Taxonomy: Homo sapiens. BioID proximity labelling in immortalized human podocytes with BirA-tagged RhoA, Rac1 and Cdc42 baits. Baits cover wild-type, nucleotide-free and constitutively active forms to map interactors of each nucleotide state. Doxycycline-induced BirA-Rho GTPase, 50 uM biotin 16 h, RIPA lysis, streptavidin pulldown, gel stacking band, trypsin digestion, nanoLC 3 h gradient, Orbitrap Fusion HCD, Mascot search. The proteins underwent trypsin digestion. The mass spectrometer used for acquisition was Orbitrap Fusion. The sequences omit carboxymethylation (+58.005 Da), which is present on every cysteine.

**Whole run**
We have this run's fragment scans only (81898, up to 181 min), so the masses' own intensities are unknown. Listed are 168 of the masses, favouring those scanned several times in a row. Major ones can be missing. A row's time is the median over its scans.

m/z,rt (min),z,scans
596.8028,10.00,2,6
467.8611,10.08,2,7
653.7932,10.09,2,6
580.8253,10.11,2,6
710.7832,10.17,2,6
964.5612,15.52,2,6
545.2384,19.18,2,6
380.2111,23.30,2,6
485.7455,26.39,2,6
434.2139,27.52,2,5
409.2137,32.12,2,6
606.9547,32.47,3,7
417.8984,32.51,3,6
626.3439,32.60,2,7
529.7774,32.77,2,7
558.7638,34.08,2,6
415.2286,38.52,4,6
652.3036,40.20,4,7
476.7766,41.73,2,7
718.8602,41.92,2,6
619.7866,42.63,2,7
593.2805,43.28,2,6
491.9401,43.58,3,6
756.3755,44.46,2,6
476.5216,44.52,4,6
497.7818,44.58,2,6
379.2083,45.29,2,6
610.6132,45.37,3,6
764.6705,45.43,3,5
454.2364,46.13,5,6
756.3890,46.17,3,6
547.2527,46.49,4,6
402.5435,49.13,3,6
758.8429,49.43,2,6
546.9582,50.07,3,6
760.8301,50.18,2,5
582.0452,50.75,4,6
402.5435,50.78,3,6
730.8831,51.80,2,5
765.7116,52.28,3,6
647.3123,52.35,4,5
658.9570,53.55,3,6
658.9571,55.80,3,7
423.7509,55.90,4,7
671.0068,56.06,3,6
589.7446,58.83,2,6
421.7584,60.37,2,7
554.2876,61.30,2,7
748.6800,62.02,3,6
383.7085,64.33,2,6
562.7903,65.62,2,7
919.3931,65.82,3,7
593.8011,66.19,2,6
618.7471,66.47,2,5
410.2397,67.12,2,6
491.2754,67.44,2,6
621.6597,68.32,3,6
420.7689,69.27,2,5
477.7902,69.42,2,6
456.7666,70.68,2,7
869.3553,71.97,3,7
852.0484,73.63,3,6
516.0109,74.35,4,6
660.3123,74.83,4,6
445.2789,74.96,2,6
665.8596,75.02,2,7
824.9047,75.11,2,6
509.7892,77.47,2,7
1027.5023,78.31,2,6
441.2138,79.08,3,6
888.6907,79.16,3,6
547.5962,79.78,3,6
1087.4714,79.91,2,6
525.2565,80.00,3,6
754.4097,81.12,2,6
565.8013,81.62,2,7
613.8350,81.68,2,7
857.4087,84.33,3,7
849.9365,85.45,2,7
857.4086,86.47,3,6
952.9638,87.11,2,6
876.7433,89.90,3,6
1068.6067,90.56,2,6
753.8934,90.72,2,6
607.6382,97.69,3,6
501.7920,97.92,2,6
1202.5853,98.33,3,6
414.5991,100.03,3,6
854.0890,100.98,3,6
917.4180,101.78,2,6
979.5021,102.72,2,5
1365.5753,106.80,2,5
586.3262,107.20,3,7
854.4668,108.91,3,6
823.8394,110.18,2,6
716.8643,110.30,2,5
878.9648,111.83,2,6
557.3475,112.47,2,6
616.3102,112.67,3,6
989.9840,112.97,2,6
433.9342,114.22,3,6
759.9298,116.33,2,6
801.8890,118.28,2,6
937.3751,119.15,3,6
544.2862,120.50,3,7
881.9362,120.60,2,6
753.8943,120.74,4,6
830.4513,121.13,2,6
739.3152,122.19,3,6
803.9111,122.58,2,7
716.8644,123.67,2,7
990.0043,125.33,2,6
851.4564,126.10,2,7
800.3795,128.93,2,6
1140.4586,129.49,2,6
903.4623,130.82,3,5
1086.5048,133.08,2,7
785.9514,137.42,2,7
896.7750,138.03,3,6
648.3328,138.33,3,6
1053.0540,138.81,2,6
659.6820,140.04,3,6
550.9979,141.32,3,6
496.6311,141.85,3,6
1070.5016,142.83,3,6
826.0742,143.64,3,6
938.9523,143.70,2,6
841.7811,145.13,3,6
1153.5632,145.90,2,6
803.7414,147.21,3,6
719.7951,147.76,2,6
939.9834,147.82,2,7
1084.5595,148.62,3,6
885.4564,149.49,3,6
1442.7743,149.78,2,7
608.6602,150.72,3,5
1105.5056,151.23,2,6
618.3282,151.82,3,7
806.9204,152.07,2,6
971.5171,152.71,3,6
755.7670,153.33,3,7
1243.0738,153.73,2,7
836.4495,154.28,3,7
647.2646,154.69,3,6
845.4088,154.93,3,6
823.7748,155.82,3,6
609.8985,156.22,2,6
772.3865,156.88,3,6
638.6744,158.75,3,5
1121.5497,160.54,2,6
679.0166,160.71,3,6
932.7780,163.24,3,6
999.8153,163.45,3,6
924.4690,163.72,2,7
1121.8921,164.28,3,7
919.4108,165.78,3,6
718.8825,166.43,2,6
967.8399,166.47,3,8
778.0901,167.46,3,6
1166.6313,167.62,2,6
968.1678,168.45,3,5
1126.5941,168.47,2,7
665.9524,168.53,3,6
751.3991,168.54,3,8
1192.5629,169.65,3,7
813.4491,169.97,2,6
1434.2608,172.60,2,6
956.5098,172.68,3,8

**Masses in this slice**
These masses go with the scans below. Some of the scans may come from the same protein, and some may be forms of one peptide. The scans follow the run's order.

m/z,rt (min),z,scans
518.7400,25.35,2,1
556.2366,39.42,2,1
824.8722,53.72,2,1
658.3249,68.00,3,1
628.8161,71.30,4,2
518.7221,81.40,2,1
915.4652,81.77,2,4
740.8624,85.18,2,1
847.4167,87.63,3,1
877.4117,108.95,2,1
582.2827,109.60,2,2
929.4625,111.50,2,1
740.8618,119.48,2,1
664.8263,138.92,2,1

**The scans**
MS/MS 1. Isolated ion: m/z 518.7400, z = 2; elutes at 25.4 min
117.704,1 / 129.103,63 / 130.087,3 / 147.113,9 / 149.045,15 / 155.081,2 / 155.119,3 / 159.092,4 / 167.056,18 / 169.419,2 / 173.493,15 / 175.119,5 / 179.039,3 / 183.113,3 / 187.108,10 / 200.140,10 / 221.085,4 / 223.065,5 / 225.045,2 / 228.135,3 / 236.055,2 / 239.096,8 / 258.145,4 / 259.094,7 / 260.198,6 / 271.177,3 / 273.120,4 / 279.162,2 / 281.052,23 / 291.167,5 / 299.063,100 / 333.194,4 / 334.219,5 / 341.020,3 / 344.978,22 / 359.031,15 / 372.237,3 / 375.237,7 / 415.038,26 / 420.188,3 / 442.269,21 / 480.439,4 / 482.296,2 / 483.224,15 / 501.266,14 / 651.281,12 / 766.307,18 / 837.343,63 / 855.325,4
Top hit: AKADCDISR (99%)
Fragment assignments:
y1	175.119
b2-NH3	183.113
b2	200.140
b3	271.177
y3	375.237
y8 2+	483.224
y5	651.281
y6	766.307
y7	837.343

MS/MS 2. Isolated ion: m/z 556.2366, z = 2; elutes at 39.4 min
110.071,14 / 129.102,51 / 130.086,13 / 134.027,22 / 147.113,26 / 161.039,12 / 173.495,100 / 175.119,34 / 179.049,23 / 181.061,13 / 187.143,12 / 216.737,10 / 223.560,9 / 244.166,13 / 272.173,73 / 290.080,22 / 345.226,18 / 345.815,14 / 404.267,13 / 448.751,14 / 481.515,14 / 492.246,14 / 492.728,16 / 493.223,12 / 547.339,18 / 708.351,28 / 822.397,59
Top hit: CQNCFKPR (99%)
Fragment assignments:
a1	134.027
y1	175.119
y2	272.173
b2	290.080
y4	547.339
y5	708.351
y6	822.397

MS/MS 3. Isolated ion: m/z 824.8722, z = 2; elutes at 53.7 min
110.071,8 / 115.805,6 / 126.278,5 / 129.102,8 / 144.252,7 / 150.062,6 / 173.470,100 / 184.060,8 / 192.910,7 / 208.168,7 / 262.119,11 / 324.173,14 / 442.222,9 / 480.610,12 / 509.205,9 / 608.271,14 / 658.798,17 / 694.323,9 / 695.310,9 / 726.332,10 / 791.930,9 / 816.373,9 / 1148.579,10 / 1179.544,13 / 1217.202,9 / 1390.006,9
Top hit: FNAHGDANTIVCNSK (90%)
Fragment assignments:
immonium H	110.071
y1-H2O	129.102
b2	262.119
y4	509.205
y5	608.271
y12 2+	658.798
y13 2+	694.323
precursor-NH3 2+	816.373
y11	1179.544

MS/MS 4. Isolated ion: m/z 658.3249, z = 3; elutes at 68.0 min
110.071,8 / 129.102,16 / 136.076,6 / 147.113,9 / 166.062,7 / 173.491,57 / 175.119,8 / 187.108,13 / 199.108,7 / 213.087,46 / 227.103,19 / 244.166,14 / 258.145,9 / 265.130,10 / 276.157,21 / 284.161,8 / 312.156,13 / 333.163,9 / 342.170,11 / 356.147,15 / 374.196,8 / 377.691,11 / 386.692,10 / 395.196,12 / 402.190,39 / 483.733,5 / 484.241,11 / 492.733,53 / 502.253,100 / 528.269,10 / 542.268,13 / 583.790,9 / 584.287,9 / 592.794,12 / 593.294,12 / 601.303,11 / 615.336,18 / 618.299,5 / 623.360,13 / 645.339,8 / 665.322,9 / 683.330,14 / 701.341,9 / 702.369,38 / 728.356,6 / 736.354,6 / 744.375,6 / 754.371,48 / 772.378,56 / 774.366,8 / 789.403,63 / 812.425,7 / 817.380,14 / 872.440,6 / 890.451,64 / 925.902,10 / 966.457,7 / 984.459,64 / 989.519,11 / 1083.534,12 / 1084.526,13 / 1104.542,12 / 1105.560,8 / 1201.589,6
Top hit: (+27.99)-HVHPTTAPDVTSSLPEEK (85%)
Fragment assignments:
immonium H	110.071
y1-H2O	129.102
y1	147.113
b1	166.062
PT internal	199.108
PD internal	213.087
PE internal	227.103
y2-H2O	258.145
b2	265.130
y2	276.157
PDV internal	312.156
b6-H2O 2+	342.170
PEE internal	356.147
a3	374.196
b7-H2O 2+	377.691
b7 2+	386.692
b3	402.190
b9-H2O 2+	483.733
y4-H2O	484.241
b9 2+	492.733
y4	502.253
b10 2+	542.268
b11-H2O 2+	583.790
b11-H2O 2+ isotope	584.287
b11 2+	592.794
b11 2+ isotope	593.294
y11 2+	601.303
y5	615.336
b6-H2O	683.330
b6	701.341
y6	702.369
b7-H2O	754.371
b7	772.378
y7	789.403
y8-H2O	872.440
y8	890.451
b9-H2O	966.457
b9	984.459
y9	989.519
b10	1083.534
y10	1104.542
y11	1201.589

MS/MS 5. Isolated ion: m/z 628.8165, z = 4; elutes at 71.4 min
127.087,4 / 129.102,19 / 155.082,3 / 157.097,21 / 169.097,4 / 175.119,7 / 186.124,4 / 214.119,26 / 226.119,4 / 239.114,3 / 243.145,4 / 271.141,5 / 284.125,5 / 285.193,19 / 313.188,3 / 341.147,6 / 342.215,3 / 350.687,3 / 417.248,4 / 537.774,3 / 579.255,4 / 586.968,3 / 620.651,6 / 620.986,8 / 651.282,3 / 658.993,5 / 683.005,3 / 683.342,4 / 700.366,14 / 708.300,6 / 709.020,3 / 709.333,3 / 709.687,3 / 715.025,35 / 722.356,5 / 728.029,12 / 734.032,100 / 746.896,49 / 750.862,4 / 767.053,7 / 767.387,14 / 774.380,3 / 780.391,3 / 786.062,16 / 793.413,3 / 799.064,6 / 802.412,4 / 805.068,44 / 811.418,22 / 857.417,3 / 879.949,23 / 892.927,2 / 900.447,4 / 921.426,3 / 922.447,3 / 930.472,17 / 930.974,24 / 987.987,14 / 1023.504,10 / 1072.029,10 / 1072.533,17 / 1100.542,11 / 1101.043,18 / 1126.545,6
Top hit: VGGVGPADTHEPLRPEAEPGELER (99%)
Fragment assignments:
GP-CO internal	127.087
a2	129.102
GP internal	155.082
b2	157.097
PA internal	169.097
y1	175.119
a3	186.124
b3	214.119
GPA internal	226.119
TH internal	239.114
GGVG internal	271.141
PAD internal	284.125
a4	285.193
b4	313.188
GPAD internal	341.147
y6 2+	350.687
y3	417.248
y15 3+	586.968
y16 3+	620.651
y16 3+ isotope	620.986
PADTHE internal	651.282
y17 3+	658.993
y6-NH3	683.342
y6	700.366
y19 3+	715.025
y20 3+	734.032
y13 2+	746.896
y21 3+	767.053
y21 3+ isotope	767.387
y22 3+	786.062
y14-H2O 2+	802.412
y23 3+	805.068
y14 2+	811.418
y15 2+	879.949
y8	900.447
y16 2+	930.472
y16 2+ isotope	930.974
y17 2+	987.987
y18 2+	1023.504
y19 2+	1072.029
y19 2+ isotope	1072.533
y20 2+	1100.542
y20 2+ isotope	1101.043
y10	1126.545

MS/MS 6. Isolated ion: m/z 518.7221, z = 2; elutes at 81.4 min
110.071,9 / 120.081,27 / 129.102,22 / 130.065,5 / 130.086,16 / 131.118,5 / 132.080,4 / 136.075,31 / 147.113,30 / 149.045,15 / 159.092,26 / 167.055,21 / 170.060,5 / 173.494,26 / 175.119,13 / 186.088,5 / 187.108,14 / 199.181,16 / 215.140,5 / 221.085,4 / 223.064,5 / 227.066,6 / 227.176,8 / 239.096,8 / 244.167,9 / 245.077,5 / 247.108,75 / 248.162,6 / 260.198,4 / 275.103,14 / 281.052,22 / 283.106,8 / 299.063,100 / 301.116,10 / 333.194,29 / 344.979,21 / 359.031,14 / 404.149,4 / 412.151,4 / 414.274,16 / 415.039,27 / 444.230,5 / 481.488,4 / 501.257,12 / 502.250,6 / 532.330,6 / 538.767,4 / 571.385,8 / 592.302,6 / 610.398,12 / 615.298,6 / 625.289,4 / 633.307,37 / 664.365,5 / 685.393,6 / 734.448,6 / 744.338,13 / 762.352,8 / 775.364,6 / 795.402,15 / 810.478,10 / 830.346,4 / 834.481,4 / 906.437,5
Top hit: (-17.03)-QYEDGQWK (95%)
Fragment assignments:
y1-H2O	129.102
y1-NH3	130.086
immonium Y	136.075
y1	147.113
immonium W	159.092
a2	247.108
b2	275.103
DGQ internal	301.116
y2	333.194
b3	404.149
y3-NH3	444.230
y4-NH3	501.257
y5-H2O	615.298
y5	633.307
y6-H2O	744.338
y6	762.352

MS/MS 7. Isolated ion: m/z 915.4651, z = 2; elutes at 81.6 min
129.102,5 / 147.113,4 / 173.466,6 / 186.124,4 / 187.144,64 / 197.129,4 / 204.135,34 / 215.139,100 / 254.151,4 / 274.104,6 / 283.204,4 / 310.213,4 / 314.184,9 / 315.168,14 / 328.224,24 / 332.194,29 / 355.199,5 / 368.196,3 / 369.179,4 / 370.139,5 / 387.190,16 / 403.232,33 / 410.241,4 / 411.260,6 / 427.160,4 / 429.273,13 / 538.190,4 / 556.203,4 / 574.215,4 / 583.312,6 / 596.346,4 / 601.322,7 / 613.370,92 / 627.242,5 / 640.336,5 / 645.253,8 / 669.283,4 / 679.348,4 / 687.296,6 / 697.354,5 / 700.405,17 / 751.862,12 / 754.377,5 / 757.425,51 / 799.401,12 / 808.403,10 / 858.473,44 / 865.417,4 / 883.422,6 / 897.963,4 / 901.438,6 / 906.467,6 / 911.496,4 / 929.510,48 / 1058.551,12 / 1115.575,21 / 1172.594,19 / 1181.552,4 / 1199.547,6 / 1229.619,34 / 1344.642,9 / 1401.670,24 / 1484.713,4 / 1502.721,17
Top hit: TLLTGDGGGEATGSPLAQGK (99%)
Fragment assignments:
y1-H2O	129.102
y1	147.113
y2-H2O	186.124
a2	187.144
b2-H2O	197.129
y2	204.135
b2	215.139
TGD internal	274.104
b3-H2O	310.213
y3-H2O	314.184
y3-NH3	315.168
b3	328.224
y3	332.194
GSPL internal	355.199
LTGD internal	387.190
y4	403.232
PLAQ internal	410.241
b4-H2O	411.260
b4	429.273
b6-H2O	583.312
y6-NH3	596.346
b6	601.322
y6	613.370
b7-H2O	640.336
b8-H2O	697.354
y7	700.405
y17 2+	751.862
b9-H2O	754.377
y8	757.425
y18-H2O 2+	799.401
y18 2+	808.403
y9	858.473
b10-H2O	883.422
b10	901.438
precursor-H2O 2+	906.467
y10-H2O	911.496
y10	929.510
y11	1058.551
y12	1115.575
y13	1172.594
y14	1229.619
y15	1344.642
y16	1401.670
y17-H2O	1484.713
y17	1502.721

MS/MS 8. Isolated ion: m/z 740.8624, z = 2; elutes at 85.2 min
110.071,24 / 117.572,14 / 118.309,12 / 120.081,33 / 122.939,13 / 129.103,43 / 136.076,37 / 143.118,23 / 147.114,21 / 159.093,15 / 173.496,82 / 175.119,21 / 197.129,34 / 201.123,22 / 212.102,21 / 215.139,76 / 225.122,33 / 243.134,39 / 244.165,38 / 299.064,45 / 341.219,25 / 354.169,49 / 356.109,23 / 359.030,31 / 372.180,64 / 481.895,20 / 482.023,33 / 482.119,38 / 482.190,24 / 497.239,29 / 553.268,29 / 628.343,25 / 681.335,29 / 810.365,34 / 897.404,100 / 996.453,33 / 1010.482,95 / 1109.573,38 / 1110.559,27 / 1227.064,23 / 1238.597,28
Top hit: ELEVLSEQYS(+27.99)QK (85%)
Fragment assignments:
y1-H2O	129.103
immonium Y	136.076
y1	147.114
LS internal	201.123
a2	215.139
b2-H2O	225.122
b2	243.134
b3-H2O	354.169
b3	372.180
y8-NH3 2+	497.239
y4	553.268
y5	681.335
y6	810.365
y7	897.404
y8	1010.482
y9	1109.573
y10	1238.597

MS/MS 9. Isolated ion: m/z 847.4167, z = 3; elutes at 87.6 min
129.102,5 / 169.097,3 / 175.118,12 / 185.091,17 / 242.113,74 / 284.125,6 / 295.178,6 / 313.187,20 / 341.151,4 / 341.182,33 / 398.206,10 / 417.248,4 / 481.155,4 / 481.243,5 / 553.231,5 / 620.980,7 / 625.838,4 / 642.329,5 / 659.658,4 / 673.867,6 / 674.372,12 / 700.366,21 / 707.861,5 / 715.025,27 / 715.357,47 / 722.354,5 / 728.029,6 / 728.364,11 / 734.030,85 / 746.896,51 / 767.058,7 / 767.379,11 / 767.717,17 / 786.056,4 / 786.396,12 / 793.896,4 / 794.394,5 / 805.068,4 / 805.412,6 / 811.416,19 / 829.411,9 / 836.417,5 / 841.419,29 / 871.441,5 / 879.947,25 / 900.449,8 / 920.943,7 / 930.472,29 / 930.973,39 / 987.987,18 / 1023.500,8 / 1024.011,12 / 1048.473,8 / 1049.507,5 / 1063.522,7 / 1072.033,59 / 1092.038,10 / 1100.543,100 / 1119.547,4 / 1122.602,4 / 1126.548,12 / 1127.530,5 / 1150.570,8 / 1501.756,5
Relative to scan 5, the neutral mass is about 27.99 Da heavier. Shared peaks include that scan's y15 2+, y16 2+, y17 2+, y18 2+, y19 2+, y20 2+, y22 3+ and y23 3+. Shifted by that mass: that scan's b2 to 185.091, b3 to 242.113, b4 to 341.182.
Top hit: (+27.99)-VGGVGPADTHEPLRPEAEPGELER (85%)
Fragment assignments:
PA internal	169.097
y1	175.118
b2	185.091
b3	242.113
PAD internal	284.125
a4	313.187
b4	341.182
b5	398.206
y3	417.248
y6	700.366
b14 2+	707.861
y13 2+	746.896
y22 3+	786.056
y23 3+	805.068
y14 2+	811.416
y7	829.411
precursor-H2O 3+	841.419
y15-NH3 2+	871.441
y15 2+	879.947
y8	900.449
b18 2+	920.943
y16 2+	930.472
y16 2+ isotope	930.973
y17 2+	987.987
y18 2+	1023.500
b11	1048.473
y19-NH3 2+	1063.522
y19 2+	1072.033
y20-NH3 2+	1092.038
y20 2+	1100.543
y10	1126.548
b12-H2O	1127.530

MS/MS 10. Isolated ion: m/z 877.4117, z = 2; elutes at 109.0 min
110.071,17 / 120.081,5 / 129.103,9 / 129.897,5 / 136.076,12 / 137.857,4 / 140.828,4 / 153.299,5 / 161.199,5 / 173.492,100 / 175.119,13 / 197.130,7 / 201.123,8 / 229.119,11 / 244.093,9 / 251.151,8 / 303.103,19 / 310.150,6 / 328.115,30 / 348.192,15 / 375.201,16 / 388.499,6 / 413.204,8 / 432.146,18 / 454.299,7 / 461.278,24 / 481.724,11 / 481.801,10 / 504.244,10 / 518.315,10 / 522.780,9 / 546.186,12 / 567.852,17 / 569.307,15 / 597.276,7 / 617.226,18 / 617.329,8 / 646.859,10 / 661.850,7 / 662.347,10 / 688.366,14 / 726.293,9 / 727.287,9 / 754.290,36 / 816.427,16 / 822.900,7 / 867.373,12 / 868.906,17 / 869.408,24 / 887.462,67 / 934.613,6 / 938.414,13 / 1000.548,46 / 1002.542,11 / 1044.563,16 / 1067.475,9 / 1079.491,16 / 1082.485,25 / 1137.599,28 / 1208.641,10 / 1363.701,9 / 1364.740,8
Top hit: (+27.99)-CLENAHLAQALEAER (90%)
Fragment assignments:
immonium H	110.071
y1	175.119
EN internal	244.093
HL internal	251.151
b2	303.103
y3	375.201
b3	432.146
y4	504.244
b4	546.186
y10 2+	569.307
b5	617.226
y5	617.329
y12 2+	661.850
y12 2+ isotope	662.347
y6	688.366
a6	726.293
b6	754.290
y7	816.427
b7	867.373
precursor-NH3 2+	868.906
precursor-NH3 2+ isotope	869.408
y8	887.462
b8	938.414
y9	1000.548
y10	1137.599
y11	1208.641

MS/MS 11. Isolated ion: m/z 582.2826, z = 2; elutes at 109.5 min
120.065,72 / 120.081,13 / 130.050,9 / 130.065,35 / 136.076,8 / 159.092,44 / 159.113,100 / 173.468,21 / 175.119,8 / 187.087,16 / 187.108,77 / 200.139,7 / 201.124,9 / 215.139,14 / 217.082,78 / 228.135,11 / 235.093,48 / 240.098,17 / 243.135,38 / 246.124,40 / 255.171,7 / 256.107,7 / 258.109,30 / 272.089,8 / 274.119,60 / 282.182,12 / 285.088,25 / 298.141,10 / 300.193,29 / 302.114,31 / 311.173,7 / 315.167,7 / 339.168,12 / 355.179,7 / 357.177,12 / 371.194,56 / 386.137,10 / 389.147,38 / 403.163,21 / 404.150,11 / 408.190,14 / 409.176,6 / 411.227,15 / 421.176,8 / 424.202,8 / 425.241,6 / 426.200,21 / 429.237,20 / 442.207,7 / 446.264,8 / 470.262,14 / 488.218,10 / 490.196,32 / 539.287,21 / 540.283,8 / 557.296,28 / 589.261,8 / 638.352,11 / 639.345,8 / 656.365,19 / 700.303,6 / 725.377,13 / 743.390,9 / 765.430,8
Top hit: SVIEQVSWDT (99%)
Fragment assignments:
y1	120.065
immonium W	159.092
a2	159.113
b2	187.108
QV-CO internal	200.139
IE-CO internal	215.139
y2-H2O	217.082
QV internal	228.135
y2	235.093
EQ-H2O internal	240.098
IE internal	243.135
SW-CO internal	246.124
SW-H2O internal	256.107
EQ internal	258.109
SW internal	274.119
b3-H2O	282.182
b3	300.193
WD internal	302.114
QVS internal	315.167
EQV-H2O internal	339.168
EQV internal	357.177
IEQ internal	371.194
SWD internal	389.147
y3-H2O	403.163
b4-H2O	411.227
y3	421.176
b4	429.237
VIEQ internal	470.262
VSWD internal	488.218
y4-H2O	490.196
b5-H2O	539.287
b5	557.296
y5-H2O	589.261
b6-H2O	638.352
b6-NH3	639.345
b6	656.365
b7-H2O	725.377
b7	743.390

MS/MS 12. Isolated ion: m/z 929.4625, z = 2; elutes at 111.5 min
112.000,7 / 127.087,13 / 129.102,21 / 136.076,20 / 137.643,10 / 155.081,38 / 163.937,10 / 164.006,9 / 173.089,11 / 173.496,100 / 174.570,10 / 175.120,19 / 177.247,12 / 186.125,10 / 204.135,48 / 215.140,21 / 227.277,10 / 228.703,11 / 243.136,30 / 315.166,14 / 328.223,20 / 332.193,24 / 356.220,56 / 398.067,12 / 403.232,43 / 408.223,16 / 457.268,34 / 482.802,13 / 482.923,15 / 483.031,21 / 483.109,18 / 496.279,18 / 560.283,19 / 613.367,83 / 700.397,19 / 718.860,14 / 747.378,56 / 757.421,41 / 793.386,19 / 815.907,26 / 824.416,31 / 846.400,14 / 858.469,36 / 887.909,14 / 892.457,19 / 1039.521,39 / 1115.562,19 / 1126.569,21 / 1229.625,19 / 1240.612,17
Relative to scan 7, the neutral mass is about 27.99 Da heavier. The peaks in common include that scan's y3, y4, y6, y7, y8, y9, y12 and y14. Moved by the same mass: that scan's b2 to 243.136, b3 to 356.220, b4 to 457.268.
Top hit: (+27.99)-TLLTGDGGGEATGSPLAQGK (80%)
Fragment assignments:
y1-H2O	129.102
y2-H2O	186.125
y2	204.135
a2	215.140
b2	243.136
y3-NH3	315.166
a3	328.223
y3	332.193
b3	356.220
y4	403.232
b4	457.268
b5-H2O	496.279
y6	613.367
y7	700.397
y8	757.421
y9	858.469
y12	1115.562
y14	1229.625

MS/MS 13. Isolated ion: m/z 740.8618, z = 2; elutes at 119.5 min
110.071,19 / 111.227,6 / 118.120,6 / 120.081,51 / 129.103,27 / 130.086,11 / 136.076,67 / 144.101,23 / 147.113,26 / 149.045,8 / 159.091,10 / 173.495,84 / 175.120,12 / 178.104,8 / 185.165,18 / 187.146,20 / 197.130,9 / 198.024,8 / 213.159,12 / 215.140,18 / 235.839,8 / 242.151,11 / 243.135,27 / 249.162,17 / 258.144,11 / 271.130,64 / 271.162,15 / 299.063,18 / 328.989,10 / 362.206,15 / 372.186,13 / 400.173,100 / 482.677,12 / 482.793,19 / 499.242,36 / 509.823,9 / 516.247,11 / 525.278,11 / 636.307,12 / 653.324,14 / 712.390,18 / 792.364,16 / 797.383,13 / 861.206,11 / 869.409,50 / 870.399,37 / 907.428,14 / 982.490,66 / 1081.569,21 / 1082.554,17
Top hit: (+27.99)-ELEVLSEQYSQK (90%)
Fragment assignments:
y1-H2O	129.103
y1-NH3	130.086
immonium Y	136.076
y1	147.113
VL-CO internal	185.165
VL internal	213.159
a2	243.135
y2-NH3	258.144
b2	271.130
y3	362.206
b3	400.173
b4	499.242
y5-NH3	636.307
y5	653.324
y7	869.409
y8	982.490
y9	1081.569

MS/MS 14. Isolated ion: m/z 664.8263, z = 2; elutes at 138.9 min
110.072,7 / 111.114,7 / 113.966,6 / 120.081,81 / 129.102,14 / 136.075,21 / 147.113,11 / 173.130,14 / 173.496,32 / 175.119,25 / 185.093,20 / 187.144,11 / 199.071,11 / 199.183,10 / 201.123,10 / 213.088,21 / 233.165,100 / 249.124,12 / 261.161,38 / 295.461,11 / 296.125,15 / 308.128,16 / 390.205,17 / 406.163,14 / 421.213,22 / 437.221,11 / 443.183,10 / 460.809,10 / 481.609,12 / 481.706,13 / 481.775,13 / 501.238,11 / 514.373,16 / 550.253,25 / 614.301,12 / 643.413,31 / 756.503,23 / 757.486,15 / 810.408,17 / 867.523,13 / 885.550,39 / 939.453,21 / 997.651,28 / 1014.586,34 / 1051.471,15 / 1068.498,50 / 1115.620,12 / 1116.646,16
Top hit: LFEEFLELCK (99%)
Fragment assignments:
immonium F	120.081
y1-H2O	129.102
y1	147.113
a2	233.165
b2	261.161
y2	308.128
b3	390.205
FEE internal	406.163
y3	421.213
b4-H2O	501.238
y4	550.253
y6	810.408
y7	939.453
y8-NH3	1051.471
y8	1068.498
Likely also present: DPTEEIEILLR (2+, m/z 664.36): y1 175.119, b2 213.088, y4 514.373, y5 643.413, y6 756.503, y8 1014.586

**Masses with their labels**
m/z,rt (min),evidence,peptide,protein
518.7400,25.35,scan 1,AKADCDISR,MPRIP
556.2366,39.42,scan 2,CQNCFKPR,MPRIP
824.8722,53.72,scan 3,FNAHGDANTIVCNSK,LGALS1
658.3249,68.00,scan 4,(+27.99)-HVHPTTAPDVTSSLPEEK,MPRIP
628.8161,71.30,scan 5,VGGVGPADTHEPLRPEAEPGELER,MPRIP
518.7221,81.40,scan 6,(-17.03)-QYEDGQWK,MPRIP
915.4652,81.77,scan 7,TLLTGDGGGEATGSPLAQGK,MPRIP
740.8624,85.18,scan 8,ELEVLSEQYS(+27.99)QK,MPRIP
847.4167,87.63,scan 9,(+27.99)-VGGVGPADTHEPLRPEAEPGELER,MPRIP
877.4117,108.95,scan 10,(+27.99)-CLENAHLAQALEAER,MPRIP
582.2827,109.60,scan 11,SVIEQVSWDT,MPRIP
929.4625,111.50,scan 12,(+27.99)-TLLTGDGGGEATGSPLAQGK (uncertain),"MPRIP, if the peptide is right"
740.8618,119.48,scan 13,(+27.99)-ELEVLSEQYSQK,MPRIP
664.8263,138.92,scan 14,LFEEFLELCK,DAXX

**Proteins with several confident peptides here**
- Scans 1, 2, 4, 5, 6, 7, 8, 9, 10, 11 and 13: 9 peptides of Myosin phosphatase Rho-interacting protein (MPRIP, Q6WCQ1). These scans cover residues 22-29, 397-404, 481-498, 560-583, 819-845, 878-897, 953-961 and 1016-1025 of its 1025 residues. Scan 12 may belong here too.